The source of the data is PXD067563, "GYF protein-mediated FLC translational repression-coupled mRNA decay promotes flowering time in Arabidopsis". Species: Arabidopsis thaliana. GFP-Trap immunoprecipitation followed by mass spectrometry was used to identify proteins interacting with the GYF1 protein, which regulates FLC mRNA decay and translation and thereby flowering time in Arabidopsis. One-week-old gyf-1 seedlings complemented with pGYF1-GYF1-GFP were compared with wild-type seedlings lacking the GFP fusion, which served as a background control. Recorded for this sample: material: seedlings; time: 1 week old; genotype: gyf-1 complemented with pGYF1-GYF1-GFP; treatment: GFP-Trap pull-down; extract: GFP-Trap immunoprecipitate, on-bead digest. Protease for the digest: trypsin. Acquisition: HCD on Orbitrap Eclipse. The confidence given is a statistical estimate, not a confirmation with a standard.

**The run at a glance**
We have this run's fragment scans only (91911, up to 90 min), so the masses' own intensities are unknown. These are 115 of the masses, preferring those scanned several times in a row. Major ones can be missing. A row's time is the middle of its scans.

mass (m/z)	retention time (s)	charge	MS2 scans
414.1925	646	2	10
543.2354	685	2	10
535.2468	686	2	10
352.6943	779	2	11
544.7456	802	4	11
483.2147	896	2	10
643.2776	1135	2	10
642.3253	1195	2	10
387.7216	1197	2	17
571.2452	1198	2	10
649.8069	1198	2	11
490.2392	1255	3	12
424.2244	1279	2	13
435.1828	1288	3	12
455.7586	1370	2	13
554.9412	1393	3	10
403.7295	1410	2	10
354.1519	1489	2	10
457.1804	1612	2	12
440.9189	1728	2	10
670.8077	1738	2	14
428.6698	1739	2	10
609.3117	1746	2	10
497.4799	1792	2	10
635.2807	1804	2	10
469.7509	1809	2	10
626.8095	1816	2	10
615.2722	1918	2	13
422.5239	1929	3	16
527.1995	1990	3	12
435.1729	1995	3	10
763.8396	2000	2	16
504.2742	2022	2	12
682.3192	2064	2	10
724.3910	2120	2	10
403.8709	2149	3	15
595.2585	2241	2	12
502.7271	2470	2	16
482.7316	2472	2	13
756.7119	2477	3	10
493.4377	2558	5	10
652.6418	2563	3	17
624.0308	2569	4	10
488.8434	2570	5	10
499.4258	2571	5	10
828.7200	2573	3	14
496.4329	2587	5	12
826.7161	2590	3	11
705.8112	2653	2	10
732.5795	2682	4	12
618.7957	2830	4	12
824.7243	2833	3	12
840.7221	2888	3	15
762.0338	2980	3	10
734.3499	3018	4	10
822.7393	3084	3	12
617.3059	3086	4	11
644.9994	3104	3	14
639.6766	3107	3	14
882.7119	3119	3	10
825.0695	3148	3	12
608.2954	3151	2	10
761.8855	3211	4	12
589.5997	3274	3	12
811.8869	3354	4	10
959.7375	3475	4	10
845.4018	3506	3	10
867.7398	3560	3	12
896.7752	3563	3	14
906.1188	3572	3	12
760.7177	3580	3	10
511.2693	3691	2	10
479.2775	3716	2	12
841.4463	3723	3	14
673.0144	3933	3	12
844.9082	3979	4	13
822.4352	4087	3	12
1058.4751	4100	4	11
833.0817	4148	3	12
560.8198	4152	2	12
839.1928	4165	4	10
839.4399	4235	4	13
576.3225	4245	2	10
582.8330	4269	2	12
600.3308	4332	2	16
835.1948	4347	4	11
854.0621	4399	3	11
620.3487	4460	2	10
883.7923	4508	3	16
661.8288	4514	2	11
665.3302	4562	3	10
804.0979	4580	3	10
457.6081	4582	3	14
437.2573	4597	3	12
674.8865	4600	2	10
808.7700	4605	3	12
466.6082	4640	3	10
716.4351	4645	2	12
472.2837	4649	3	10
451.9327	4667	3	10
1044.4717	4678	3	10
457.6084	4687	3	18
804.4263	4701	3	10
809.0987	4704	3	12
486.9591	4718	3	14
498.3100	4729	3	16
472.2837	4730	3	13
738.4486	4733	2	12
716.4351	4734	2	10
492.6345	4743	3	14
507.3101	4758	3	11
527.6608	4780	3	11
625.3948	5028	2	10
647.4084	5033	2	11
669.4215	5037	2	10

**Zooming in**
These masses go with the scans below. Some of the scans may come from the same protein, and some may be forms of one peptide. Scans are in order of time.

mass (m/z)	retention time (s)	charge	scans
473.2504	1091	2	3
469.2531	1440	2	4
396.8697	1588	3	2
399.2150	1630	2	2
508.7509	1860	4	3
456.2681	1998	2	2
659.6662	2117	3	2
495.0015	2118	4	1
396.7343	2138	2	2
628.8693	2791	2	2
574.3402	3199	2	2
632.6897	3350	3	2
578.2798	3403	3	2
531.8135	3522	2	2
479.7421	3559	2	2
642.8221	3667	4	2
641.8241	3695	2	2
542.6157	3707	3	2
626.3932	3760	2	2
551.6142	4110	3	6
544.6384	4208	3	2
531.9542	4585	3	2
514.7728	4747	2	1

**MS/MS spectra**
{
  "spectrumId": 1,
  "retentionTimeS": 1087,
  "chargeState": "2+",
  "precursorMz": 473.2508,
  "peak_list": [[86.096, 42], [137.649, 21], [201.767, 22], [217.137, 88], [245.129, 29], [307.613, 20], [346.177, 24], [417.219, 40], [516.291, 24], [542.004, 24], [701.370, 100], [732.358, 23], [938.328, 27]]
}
Leading candidate: MIGQVAGGGR
Confidence: good, 90%
Peak annotations:
86.096,Imm-L/I
217.137,a2
245.129,b2
346.177,y4
417.219,y5
516.291,y6
701.370,y8

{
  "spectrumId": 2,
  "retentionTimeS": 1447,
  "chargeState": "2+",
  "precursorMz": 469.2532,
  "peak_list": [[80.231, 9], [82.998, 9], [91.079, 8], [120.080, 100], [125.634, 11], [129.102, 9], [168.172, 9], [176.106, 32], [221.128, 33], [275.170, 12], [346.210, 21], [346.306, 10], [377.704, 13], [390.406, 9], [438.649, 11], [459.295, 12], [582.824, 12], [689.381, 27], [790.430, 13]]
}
Leading candidate: FTTELAQK
Confidence: firm, 99%
Peak annotations:
120.080,Imm-F
129.102,y1-H2O
221.128,a2
275.170,y2
346.210,y3
459.295,y4
689.381,y6
790.430,y7

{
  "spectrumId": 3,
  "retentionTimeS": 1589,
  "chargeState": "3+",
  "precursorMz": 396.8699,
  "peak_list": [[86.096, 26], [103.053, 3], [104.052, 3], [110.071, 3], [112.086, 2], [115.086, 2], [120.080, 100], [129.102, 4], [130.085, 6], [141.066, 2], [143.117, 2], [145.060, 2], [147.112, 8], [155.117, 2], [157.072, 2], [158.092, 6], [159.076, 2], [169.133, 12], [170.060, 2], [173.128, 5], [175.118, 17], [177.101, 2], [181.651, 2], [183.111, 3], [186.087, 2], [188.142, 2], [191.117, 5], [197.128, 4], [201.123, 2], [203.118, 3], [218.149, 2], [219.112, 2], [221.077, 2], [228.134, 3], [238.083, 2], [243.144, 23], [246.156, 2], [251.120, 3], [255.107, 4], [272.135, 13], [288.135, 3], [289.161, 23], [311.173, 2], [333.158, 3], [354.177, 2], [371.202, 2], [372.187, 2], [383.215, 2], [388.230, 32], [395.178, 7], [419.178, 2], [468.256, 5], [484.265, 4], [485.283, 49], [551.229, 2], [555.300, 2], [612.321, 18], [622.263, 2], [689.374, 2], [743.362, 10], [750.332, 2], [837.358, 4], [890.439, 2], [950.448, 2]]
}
Leading candidate: LNAFMGATHAR
Confidence: firm, 99%
Peak annotations:
86.096,Imm-L/I
104.052,Imm-M
110.071,Imm-H
112.086,Imm-R-NH3
120.080,Imm-F
158.092,y1-NH3
175.118,y1
186.087,internal NA
191.117,internal AF-CO
219.112,internal AF
228.134,b2
246.156,y2
333.158,internal NAF
372.187,y7(2+)
383.215,y3
484.265,y4
555.300,y5
612.321,y6
743.362,y7
890.439,y8

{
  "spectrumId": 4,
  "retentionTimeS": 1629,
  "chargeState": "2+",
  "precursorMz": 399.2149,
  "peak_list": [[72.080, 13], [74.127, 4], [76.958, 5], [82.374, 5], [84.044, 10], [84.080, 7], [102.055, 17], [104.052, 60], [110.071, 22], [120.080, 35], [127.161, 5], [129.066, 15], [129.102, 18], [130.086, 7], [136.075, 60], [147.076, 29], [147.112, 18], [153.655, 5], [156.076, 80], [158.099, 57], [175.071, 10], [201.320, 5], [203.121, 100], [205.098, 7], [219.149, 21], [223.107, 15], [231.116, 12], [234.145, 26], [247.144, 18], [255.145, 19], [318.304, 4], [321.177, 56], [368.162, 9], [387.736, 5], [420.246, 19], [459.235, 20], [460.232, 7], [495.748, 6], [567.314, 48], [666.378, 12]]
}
Leading candidate: MVFVSSK
Confidence: firm, 99%
Peak annotations:
72.080,Imm-V
84.080,Imm-K-NH3
104.052,Imm-M
120.080,Imm-F
129.102,y1-H2O
130.086,y1-NH3
147.076,internal SS-CO
147.112,y1
175.071,internal SS
203.121,a2
219.149,internal VF-CO
231.116,b2
234.145,y2
247.144,internal VF
321.177,y3
420.246,y4
567.314,y5
666.378,y6

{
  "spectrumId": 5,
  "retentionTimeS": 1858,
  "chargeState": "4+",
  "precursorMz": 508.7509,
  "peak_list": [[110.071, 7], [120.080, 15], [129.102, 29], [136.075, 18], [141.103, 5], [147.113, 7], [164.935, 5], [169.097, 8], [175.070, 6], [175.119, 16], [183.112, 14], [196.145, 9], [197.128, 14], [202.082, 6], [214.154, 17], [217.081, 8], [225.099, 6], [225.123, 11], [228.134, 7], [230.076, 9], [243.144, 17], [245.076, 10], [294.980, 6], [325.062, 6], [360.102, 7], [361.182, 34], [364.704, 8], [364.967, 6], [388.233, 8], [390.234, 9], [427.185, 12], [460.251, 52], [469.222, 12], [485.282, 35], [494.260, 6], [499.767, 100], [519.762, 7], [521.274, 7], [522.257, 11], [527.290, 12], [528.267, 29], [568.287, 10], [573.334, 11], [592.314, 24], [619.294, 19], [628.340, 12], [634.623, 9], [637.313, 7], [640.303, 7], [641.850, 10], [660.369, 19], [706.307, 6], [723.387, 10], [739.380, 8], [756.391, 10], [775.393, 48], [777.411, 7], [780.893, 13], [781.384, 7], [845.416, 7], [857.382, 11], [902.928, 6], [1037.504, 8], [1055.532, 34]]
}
Leading candidate: LNDEDYVKPAMQTHVGSK
Confidence: firm, 99%
Peak annotations:
110.071,Imm-H
129.102,y1-H2O
136.075,Imm-Y
147.113,y1
228.134,b2
360.102,internal DED
390.234,y4
527.290,y5
528.267,y10(2+)
592.314,y11(2+)
628.340,y6
640.303,y17(3+)
641.850,y12(2+)
723.387,y13(2+)
756.391,y7
780.893,y14(2+)
845.416,y15(2+)
902.928,y16(2+)
1055.532,y10
Another precursor seems to contribute: QLDSIVGER (2+), giving y1 175.119, y3 361.182, y4 460.251, y5 573.334, y6 660.369, y7 775.393

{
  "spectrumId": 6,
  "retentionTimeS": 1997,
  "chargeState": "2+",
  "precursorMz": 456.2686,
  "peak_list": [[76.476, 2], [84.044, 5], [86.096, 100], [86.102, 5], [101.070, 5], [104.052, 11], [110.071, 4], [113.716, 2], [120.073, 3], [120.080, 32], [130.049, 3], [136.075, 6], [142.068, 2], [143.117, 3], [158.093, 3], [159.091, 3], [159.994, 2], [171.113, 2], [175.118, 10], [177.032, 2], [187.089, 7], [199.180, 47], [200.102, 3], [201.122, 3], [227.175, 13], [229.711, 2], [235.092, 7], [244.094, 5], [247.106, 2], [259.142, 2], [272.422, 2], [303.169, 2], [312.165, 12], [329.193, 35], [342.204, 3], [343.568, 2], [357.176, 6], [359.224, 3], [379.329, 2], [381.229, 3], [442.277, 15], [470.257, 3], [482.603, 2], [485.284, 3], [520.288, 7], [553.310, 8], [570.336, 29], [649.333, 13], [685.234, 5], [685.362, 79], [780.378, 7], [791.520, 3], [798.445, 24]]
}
Leading candidate: ILDQIPGR
Confidence: firm, 99%
Peak annotations:
84.044,Imm-Q-NH3
86.096,Imm-L/I
101.070,Imm-Q
158.093,y1-NH3
175.118,y1
199.180,a2
227.175,b2
244.094,internal DQ
312.165,y3-NH3
329.193,y3
342.204,b3
357.176,internal LDQ
442.277,y4
470.257,b4
553.310,y5-NH3
570.336,y5
685.362,y6
798.445,y7

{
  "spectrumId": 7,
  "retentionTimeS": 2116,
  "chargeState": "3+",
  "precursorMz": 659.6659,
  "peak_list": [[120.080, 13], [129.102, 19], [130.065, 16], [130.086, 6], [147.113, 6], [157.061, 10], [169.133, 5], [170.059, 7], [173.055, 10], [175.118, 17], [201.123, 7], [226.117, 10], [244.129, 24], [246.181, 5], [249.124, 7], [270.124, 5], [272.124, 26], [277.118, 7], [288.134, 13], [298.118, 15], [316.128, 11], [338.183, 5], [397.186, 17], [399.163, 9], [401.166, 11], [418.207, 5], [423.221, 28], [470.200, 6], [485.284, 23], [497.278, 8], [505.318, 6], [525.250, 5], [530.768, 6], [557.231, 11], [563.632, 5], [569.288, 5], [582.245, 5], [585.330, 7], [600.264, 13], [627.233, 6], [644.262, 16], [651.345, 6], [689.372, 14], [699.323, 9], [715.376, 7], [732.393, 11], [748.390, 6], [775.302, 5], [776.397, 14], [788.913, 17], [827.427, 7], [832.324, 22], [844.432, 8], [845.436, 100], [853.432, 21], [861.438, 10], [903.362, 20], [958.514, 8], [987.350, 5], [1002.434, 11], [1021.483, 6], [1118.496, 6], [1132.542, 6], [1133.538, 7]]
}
Leading candidate: DGVEFEVDKIPGGHGGHVK
Confidence: firm, 99%
Peak annotations:
120.080,Imm-F
129.102,y1-H2O
130.086,y1-NH3
147.113,y1
173.055,b2
244.129,a3
246.181,y2
249.124,internal EF-CO
272.124,b3
277.118,internal EF
401.166,b4
423.221,y9(2+)
497.278,y5
569.288,y16(3+)
715.376,y14(2+)
748.390,y8
788.913,y15(2+)
844.432,y16-H2O(2+)
845.436,y9
853.432,y16(2+)
958.514,y10
1002.434,b9-NH3
1132.542,b10
1133.538,b10 isotope

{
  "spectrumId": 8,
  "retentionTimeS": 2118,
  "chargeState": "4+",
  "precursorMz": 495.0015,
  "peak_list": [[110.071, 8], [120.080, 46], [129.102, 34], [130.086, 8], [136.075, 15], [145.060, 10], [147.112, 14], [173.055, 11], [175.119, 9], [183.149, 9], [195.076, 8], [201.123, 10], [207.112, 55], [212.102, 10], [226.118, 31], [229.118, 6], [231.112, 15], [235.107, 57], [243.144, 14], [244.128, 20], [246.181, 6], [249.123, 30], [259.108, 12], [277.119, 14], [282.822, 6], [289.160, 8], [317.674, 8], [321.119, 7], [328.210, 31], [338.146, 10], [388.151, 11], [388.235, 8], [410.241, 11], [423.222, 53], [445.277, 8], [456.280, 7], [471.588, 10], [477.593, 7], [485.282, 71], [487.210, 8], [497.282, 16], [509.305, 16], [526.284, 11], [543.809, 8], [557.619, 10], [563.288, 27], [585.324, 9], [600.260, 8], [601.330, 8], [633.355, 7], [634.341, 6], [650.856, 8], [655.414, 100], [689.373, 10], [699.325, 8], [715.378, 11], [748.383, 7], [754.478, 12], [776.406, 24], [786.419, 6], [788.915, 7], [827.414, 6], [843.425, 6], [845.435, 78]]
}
The same neutral mass as scan 7, in a different charge state and at about the same time. The peaks in common include that scan's y1, y2, y5, y8, y9, y9(2+), y14(2+) and y15(2+).
Leading candidate: DGVEFEVDKIPGGHGGHVK
Confidence: firm, 99%
Peak annotations:
110.071,Imm-H
120.080,Imm-F
129.102,y1-H2O
130.086,y1-NH3
145.060,a2
147.112,y1
173.055,b2
212.102,internal PGG
244.128,a3
246.181,y2
317.674,y6(2+)
423.222,y9(2+)
456.280,internal VDKI
497.282,y5
526.284,y15(3+)
543.809,y11(2+)
601.330,y12(2+)
634.341,y6
650.856,y13(2+)
715.378,y14(2+)
748.383,y8
788.915,y15(2+)
845.435,y9

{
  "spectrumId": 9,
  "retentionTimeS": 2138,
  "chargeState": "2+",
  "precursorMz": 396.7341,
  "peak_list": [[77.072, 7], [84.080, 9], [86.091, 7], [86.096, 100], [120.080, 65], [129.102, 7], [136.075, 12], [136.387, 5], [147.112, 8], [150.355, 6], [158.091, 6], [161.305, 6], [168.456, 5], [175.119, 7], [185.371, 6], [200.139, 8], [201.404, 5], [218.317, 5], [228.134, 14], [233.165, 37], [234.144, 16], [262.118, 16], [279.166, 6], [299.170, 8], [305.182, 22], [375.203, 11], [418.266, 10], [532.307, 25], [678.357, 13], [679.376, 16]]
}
Leading candidate: LFNLASK
Confidence: tentative, 50%
Alternatives: IFNLASK, tentative, 50%
I/L variants: identical fragment masses.
Peak annotations, assuming the first:
84.080,Imm-K-NH3
86.096,Imm-L/I
120.080,Imm-F
129.102,y1-H2O
147.112,y1
200.139,internal NL-CO
228.134,internal NL
233.165,a2
234.144,y2
262.118,internal FN
299.170,internal NLA
305.182,y3
375.203,b3
418.266,y4
532.307,y5
679.376,y6

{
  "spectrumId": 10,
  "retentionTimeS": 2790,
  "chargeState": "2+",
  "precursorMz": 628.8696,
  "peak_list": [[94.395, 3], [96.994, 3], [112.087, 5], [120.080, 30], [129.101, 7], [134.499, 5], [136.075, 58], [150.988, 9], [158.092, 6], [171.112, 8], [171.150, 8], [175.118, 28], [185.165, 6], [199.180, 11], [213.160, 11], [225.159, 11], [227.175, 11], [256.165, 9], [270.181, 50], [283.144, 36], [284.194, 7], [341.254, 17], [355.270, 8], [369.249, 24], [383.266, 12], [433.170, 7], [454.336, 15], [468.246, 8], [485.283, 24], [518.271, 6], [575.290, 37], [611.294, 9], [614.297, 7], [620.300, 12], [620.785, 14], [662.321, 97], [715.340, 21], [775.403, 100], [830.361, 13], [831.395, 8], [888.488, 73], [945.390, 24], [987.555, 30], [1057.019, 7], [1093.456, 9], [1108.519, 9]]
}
Leading candidate: LGVVLLSGGQGTR
Confidence: firm, 99%
Peak annotations:
112.087,Imm-R-NH3
158.092,y1-NH3
171.112,b2
175.118,y1
185.165,internal VL-CO
199.180,internal LL-CO
213.160,internal VL
227.175,internal LL
256.165,internal GVV
270.181,b3
341.254,a4
369.249,b4
518.271,y5
575.290,y6
662.321,y7
775.403,y8
888.488,y9
987.555,y10

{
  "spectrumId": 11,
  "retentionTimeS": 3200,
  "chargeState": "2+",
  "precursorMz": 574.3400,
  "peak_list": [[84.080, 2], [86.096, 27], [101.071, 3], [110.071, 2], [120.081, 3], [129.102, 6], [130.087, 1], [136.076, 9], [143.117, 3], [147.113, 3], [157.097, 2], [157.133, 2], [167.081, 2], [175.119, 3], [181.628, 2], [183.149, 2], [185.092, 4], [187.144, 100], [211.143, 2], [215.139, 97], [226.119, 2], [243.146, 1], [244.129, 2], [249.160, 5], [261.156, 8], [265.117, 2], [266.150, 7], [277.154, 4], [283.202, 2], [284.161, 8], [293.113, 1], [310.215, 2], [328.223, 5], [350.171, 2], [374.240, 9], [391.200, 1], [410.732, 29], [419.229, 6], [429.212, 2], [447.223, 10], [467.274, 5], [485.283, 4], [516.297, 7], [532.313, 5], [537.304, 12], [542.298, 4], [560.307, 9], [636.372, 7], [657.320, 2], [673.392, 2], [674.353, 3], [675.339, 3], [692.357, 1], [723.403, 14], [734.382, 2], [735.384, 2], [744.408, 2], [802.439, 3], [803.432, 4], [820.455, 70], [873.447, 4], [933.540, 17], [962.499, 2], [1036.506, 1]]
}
Leading candidate: TLLPSVYLNK
Confidence: firm, 99%
Peak annotations:
84.080,Imm-K-NH3
86.096,Imm-L/I
129.102,y1-H2O
130.087,y1-NH3
136.076,Imm-Y
147.113,y1
157.097,internal PS-CO
167.081,internal PS-H2O
183.149,internal LP-CO
185.092,internal PS
187.144,a2
211.143,internal LP
215.139,b2
243.146,y2-H2O
244.129,y2-NH3
249.160,internal YL-CO
261.156,y2
266.150,internal PSV-H2O
277.154,internal YL
284.161,internal PSV
310.215,b3-H2O
328.223,b3
350.171,internal SVY
374.240,y3
391.200,internal YLN
410.732,y7(2+)
447.223,internal PSVY
467.274,y8(2+)
537.304,y4
560.307,internal PSVYL
636.372,y5
674.353,internal PSVYLN
723.403,y6
802.439,y7-H2O
803.432,y7-NH3
820.455,y7
933.540,y8

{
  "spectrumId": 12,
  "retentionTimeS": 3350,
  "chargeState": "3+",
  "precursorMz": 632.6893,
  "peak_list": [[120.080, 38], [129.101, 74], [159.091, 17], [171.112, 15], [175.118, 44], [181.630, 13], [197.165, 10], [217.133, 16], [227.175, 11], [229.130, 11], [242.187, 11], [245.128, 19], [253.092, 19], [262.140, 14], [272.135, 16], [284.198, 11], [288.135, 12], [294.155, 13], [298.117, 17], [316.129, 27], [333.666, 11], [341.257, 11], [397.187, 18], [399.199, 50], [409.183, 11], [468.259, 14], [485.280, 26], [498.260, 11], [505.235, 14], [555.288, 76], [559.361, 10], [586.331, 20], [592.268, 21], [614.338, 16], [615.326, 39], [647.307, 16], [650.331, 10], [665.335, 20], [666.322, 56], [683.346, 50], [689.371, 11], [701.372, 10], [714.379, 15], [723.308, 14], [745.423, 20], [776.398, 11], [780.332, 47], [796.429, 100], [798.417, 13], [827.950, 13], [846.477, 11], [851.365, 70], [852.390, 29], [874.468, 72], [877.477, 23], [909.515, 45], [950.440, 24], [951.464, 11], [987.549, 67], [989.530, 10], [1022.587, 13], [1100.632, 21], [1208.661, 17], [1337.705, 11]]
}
Leading candidate: KIVAFEGELLLQGVHDK
Confidence: firm, 99%
Peak annotations:
120.080,Imm-F
129.101,y1-H2O
171.112,internal VA
227.175,internal LL
242.187,b2
253.092,internal HD
262.140,y2
284.198,internal IVA
294.155,internal GVH
333.666,y6-NH3(2+)
341.257,b3
399.199,y3
409.183,internal GVHD
498.260,y4
555.288,y5
559.361,b5
665.335,y6-H2O
666.322,y6-NH3
683.346,y6
745.423,b7
796.429,y7
827.950,y15(2+)
874.468,b8
909.515,y8
987.549,b9
1100.632,b10
1208.661,y11
1337.705,y12

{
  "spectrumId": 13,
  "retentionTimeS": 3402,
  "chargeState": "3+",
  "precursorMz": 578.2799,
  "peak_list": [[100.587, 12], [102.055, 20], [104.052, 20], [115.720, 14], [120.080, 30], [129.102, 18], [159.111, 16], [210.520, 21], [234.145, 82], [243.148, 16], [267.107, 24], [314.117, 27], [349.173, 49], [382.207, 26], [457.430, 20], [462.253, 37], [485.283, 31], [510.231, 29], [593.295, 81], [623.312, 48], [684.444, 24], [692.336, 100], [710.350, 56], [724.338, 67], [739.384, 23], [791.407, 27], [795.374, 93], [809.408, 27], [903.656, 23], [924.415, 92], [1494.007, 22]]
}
Leading candidate: EHSVGLSVEAMMLDSK
Confidence: firm, 99%
Peak annotations:
102.055,a1
104.052,Imm-M
129.102,y1-H2O
234.145,y2
267.107,b2
349.173,y3
462.253,y4
510.231,b5
593.295,y5
623.312,b6
692.336,b7-H2O
710.350,b7
724.338,y6
791.407,b8-H2O
795.374,y7
809.408,b8
924.415,y8

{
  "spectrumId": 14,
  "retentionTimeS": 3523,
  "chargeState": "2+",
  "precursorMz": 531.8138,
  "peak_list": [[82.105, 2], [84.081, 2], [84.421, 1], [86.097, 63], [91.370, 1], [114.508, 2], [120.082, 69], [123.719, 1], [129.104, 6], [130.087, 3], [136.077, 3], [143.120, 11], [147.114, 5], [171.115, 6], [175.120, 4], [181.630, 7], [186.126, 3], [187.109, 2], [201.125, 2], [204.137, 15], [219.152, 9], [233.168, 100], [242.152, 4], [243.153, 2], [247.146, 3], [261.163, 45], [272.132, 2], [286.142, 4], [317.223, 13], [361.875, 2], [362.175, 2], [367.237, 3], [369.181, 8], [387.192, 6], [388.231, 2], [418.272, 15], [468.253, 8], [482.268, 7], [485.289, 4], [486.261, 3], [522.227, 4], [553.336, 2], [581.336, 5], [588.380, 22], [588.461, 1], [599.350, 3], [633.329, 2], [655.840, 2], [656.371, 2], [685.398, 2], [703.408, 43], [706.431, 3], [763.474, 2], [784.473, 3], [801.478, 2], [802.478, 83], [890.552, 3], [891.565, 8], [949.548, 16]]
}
Leading candidate: LFVDGLTIGK
Confidence: firm, 99%
Peak annotations:
84.081,Imm-K-NH3
86.097,Imm-L/I
120.082,Imm-F
129.104,y1-H2O
130.087,y1-NH3
143.120,internal GL-CO
147.114,y1
171.115,internal GL
186.126,y2-H2O
187.109,y2-NH3
204.137,y2
219.152,internal FV-CO
233.168,a2
243.153,b2-H2O
247.146,internal FV
261.163,b2
286.142,internal DGL
317.223,y3
362.175,internal FVD
387.192,internal DGLT
418.272,y4
588.380,y6
685.398,y7-H2O
703.408,y7
784.473,y8-H2O
802.478,y8
949.548,y9

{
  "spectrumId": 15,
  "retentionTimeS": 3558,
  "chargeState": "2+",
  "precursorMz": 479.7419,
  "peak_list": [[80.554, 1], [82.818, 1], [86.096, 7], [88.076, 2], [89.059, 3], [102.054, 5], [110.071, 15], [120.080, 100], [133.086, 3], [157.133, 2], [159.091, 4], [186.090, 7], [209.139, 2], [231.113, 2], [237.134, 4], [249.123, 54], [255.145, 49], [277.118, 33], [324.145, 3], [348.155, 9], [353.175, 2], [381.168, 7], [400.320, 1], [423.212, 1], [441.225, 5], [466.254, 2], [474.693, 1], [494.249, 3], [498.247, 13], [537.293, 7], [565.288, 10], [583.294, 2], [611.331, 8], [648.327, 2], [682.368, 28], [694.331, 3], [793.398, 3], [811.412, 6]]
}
Leading candidate: FEALGWHV
Confidence: firm, 99%
Peak annotations:
86.096,Imm-L/I
102.054,Imm-E
110.071,Imm-H
120.080,Imm-F
159.091,Imm-W
237.134,y2-H2O
249.123,a2
255.145,y2
277.118,b2
324.145,internal WH
348.155,b3
381.168,internal GWH
423.212,y3-H2O
441.225,y3
494.249,internal LGWH
498.247,y4
611.331,y5
682.368,y6
793.398,y7-H2O
811.412,y7

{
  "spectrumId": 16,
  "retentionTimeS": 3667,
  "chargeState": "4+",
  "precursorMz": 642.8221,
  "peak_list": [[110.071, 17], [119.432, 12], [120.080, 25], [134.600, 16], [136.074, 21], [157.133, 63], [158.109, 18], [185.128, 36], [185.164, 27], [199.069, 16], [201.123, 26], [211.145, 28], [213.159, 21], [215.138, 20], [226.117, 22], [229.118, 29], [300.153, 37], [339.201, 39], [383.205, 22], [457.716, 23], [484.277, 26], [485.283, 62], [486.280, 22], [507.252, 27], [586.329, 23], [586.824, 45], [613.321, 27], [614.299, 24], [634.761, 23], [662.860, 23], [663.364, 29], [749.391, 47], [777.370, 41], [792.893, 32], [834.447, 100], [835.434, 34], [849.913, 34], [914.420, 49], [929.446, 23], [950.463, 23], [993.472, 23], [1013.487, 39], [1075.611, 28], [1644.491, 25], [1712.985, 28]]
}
Leading candidate: ALADLVESADSGDVLVVHYSGHGTR
Confidence: good, 90%
Peak annotations:
110.071,Imm-H
136.074,Imm-Y
157.133,a2
185.128,b2
300.153,internal LAD
457.716,y8(2+)
484.277,b5
507.252,y9(2+)
613.321,y11(2+)
614.299,y6
662.860,y12(2+)
663.364,y12(2+) isotope
777.370,y7
849.913,y16(2+)
914.420,y8
993.472,y19(2+)
1013.487,y9

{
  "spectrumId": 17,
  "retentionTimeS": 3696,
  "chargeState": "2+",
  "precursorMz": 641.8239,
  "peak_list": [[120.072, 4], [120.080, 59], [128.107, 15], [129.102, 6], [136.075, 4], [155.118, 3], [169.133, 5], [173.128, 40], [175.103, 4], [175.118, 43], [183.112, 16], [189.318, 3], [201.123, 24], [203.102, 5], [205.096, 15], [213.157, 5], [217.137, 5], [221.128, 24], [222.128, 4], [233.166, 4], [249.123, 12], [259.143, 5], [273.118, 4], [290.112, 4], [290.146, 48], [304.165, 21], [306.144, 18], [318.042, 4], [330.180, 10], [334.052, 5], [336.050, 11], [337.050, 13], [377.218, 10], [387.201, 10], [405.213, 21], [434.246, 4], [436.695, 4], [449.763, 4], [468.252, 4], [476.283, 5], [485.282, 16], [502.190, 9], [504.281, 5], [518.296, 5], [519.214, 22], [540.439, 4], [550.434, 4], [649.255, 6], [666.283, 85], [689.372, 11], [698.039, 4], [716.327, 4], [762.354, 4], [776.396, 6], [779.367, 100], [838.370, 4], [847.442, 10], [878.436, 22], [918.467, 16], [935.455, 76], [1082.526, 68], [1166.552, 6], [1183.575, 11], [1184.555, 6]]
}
Leading candidate: VTFGVLFNDDR
Confidence: firm, 99%
Peak annotations:
120.080,Imm-F
173.128,a2
175.118,y1
183.112,b2-H2O
201.123,b2
205.096,internal FG
213.157,internal VL
221.128,internal TF-CO
249.123,internal TF
273.118,y2-NH3
290.146,y2
304.165,internal FGV
306.144,internal TFG
330.180,b3-H2O
377.218,a4
387.201,b4-H2O
405.213,b4
476.283,a5
502.190,y4-NH3
504.281,b5
519.214,y4
649.255,y5-NH3
666.283,y5
779.367,y6
878.436,y7
935.455,y8
1082.526,y9
1166.552,y10-NH3
1183.575,y10

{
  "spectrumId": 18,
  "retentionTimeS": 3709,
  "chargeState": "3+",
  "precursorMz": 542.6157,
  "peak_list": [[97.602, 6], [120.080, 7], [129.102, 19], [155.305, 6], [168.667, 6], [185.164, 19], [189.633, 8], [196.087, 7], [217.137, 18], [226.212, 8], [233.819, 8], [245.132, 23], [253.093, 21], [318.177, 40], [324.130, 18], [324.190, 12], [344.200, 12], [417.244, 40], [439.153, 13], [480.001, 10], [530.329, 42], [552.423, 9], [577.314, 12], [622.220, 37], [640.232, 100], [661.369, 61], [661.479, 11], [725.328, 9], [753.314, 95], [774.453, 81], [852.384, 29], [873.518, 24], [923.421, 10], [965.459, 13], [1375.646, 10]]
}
Leading candidate: DHTDANVVIMLVGNK
Confidence: firm, 99%
Peak annotations:
129.102,y1-H2O
217.137,internal IM-CO
245.132,internal IM
253.093,b2
318.177,y3
344.200,internal VIM
417.244,y4
530.329,y5
661.369,y6
753.314,b7
774.453,y7
852.384,b8
873.518,y8
965.459,b9

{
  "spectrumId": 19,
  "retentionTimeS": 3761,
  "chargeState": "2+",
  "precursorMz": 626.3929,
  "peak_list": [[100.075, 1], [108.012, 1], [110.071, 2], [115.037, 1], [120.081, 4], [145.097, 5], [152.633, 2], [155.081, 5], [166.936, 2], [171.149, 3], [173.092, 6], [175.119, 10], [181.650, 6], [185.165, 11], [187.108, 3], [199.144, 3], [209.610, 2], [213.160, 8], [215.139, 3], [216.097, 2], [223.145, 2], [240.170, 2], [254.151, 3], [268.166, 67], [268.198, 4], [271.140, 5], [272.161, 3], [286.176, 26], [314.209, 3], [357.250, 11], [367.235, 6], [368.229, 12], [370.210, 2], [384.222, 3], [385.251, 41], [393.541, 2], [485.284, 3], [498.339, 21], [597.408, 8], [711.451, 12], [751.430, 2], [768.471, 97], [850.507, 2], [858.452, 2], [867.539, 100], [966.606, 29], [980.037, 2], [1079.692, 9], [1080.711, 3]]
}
Leading candidate: ATLVVGNVLPLR
Confidence: firm, 99%
Peak annotations:
145.097,a2
155.081,b2-H2O
171.149,internal VV-CO
173.092,b2
175.119,y1
185.165,internal LV-CO
199.144,internal VV
213.160,internal LV
215.139,internal TL
268.166,b3-H2O
271.140,internal VGN
286.176,b3
314.209,internal TLV
367.235,b4-H2O
368.229,y3-NH3
370.210,internal VVGN
384.222,internal GNVL
498.339,y4
597.408,y5
711.451,y6
768.471,y7
850.507,b9-NH3
966.606,y9
1079.692,y10

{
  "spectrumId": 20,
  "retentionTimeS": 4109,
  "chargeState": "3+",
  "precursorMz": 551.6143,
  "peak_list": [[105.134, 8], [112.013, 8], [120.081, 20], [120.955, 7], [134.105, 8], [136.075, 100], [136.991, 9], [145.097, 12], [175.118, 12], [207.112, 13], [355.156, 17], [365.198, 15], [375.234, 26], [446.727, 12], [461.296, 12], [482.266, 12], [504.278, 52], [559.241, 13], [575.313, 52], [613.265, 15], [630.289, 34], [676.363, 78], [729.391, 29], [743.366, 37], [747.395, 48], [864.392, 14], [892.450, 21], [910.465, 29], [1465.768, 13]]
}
Leading candidate: FGPEQALYATAESLR
Confidence: firm, 99%
Peak annotations:
120.081,Imm-F
136.075,Imm-Y
175.118,y1
365.198,y7-H2O(2+)
375.234,y3
446.727,y8-H2O(2+)
504.278,y4
559.241,b5
575.313,y5
613.265,b6-NH3
630.289,b6
676.363,y6
729.391,y7-H2O
743.366,b7
747.395,y7
892.450,y8-H2O
910.465,y8

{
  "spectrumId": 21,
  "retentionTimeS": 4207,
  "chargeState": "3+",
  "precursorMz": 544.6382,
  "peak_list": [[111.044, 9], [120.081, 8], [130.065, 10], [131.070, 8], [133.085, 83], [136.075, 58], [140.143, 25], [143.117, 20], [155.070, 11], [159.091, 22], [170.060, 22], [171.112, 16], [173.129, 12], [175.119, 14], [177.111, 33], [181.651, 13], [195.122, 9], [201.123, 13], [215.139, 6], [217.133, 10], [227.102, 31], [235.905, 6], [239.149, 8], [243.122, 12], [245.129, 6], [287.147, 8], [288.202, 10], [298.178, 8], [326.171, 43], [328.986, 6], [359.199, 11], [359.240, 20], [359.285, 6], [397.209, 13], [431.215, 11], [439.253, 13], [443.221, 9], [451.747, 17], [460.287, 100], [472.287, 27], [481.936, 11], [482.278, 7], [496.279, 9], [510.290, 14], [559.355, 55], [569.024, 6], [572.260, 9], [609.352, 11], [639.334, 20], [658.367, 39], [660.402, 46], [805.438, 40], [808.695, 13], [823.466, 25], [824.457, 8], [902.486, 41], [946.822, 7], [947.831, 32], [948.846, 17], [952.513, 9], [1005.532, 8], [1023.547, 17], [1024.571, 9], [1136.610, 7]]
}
Leading candidate: VAPEVIAEYTVTALR
Confidence: firm, 99%
Peak annotations:
136.075,Imm-Y
143.117,a2
171.112,b2
175.119,y1
288.202,y2
326.171,internal PEV
359.240,y3
397.209,b4
439.253,internal PEVI
460.287,y4
496.279,b5
510.290,internal PEVIA
559.355,y5
639.334,internal PEVIAE
660.402,y6
823.466,y7
952.513,y8
1005.532,y9-H2O
1023.547,y9

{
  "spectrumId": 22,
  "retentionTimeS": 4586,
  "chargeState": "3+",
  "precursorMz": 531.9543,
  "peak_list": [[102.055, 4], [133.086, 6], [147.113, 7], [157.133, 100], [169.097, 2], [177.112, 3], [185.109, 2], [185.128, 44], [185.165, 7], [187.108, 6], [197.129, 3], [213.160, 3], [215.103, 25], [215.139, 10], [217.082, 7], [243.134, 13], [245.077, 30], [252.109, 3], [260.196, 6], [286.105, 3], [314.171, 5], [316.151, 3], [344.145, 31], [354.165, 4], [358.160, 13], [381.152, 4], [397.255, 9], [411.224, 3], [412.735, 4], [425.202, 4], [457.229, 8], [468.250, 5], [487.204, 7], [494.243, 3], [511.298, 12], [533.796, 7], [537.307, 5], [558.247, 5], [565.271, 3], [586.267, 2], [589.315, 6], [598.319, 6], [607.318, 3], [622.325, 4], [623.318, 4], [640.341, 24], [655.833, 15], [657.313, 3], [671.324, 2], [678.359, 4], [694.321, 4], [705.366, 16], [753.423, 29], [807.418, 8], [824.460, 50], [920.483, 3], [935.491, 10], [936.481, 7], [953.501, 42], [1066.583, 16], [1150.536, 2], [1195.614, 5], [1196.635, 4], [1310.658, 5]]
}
Leading candidate: ALVDELEALENHLK
Confidence: firm, 99%
Peak annotations:
102.055,Imm-E
147.113,y1
157.133,a2
185.128,b2
185.165,internal LV-CO
187.108,internal VD-CO
213.160,internal LV
215.103,internal VD
215.139,internal EL-CO
217.082,internal DE-CO
243.134,internal EL
245.077,internal DE
252.109,internal NH
260.196,y2
314.171,internal LEA
344.145,internal VDE
358.160,internal DEL
381.152,internal ENH
397.255,y3
412.735,y7(2+)
457.229,internal LVDE
468.250,y8-H2O(2+)
487.204,internal DELE
511.298,y4
533.796,y9(2+)
589.315,y10-H2O(2+)
598.319,y10(2+)
622.325,y5-H2O
623.318,y5-NH3
640.341,y5
655.833,y11(2+)
705.366,y12(2+)
753.423,y6
824.460,y7
935.491,y8-H2O
936.481,y8-NH3
953.501,y8
1066.583,y9
1310.658,y11

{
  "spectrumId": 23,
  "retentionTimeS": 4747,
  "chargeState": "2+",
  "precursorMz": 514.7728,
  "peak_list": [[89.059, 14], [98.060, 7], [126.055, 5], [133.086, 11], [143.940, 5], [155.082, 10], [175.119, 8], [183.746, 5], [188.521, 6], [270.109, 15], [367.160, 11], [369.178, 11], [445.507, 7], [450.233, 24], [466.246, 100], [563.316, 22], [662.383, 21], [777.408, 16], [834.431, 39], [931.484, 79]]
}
Leading candidate: PPGDVLSTSR
Confidence: firm, 99%
Peak annotations:
155.082,internal PG
175.119,y1
270.109,internal PGD
367.160,b4
369.178,internal PGDV
450.233,y4
466.246,y9(2+)
563.316,y5
662.383,y6
777.408,y7
834.431,y8
931.484,y9

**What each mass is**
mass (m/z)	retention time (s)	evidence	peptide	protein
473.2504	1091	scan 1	MIGQVAGGGR	RPL8A (or a close relative)
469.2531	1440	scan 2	FTTELAQK	NMT3
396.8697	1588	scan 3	LNAFMGATHAR	At1g55090
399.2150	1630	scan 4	MVFVSSK	Classical AGP protein (Q9LYG2)
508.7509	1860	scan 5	LNDEDYVKPAMQTHVGSK	AMC4
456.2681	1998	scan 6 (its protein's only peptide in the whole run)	ILDQIPGR	ALAAT1 (rests on one peptide)
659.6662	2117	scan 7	DGVEFEVDKIPGGHGGHVK	Classical AGP protein (Q9LYG2)
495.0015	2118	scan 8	DGVEFEVDKIPGGHGGHVK	Classical AGP protein (Q9LYG2)
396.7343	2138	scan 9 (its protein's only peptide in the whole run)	LFNLASK (I or L uncertain)	MEE40 (or a close relative) (rests on one peptide)
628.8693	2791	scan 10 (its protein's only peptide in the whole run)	LGVVLLSGGQGTR	GLCNAC1PUT1 (or a close relative) (rests on one peptide)
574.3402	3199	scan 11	TLLPSVYLNK	UPP
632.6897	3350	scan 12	KIVAFEGELLLQGVHDK	At4g33640
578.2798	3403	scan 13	EHSVGLSVEAMMLDSK	NMT3
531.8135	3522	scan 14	LFVDGLTIGK	Uncharacterized protein (A0A654EUS8)
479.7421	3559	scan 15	FEALGWHV	TKL-1 (or a close relative)
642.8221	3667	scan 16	ALADLVESADSGDVLVVHYSGHGTR	AMC4
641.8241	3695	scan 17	VTFGVLFNDDR	At4g33640
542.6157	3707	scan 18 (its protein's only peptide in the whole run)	DHTDANVVIMLVGNK	RABA1E (rests on one peptide)
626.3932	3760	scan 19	ATLVVGNVLPLR	RPL8A (or a close relative)
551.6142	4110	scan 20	FGPEQALYATAESLR	PHS2
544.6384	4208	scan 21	VAPEVIAEYTVTALR	FBA5
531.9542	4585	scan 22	ALVDELEALENHLK	DHAR2
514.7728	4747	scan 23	PPGDVLSTSR	AIM1

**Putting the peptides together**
- Scans 1 and 19: 2 peptides of Large ribosomal subunit protein uL2z (RPL8A, P46286). These scans cover residues 94-105 and 165-174 of its 258 residues. Each could also come from a close relative.
- Scans 2 and 13: 2 peptides of Phosphoethanolamine N-methyltransferase 3 (NMT3, Q9C6B9). These scans cover residues 17-32 and 66-73 of its 490 residues.
- Scans 4, 7 and 8: 2 peptides of Classical AGP protein (At5g11680, Q9LYG2). These scans cover residues 26-44 and 56-62 of its 207 residues.
- Scans 5 and 16: 2 peptides of Metacaspase-4 (AMC4, O64517). These scans cover residues 65-89 and 303-320 of its 418 residues.
- Scans 12 and 17: 2 peptides of Costars family protein At4g33640 (At4g33640, Q8LBN7). These scans cover residues 28-38 and 57-73 of its 95 residues.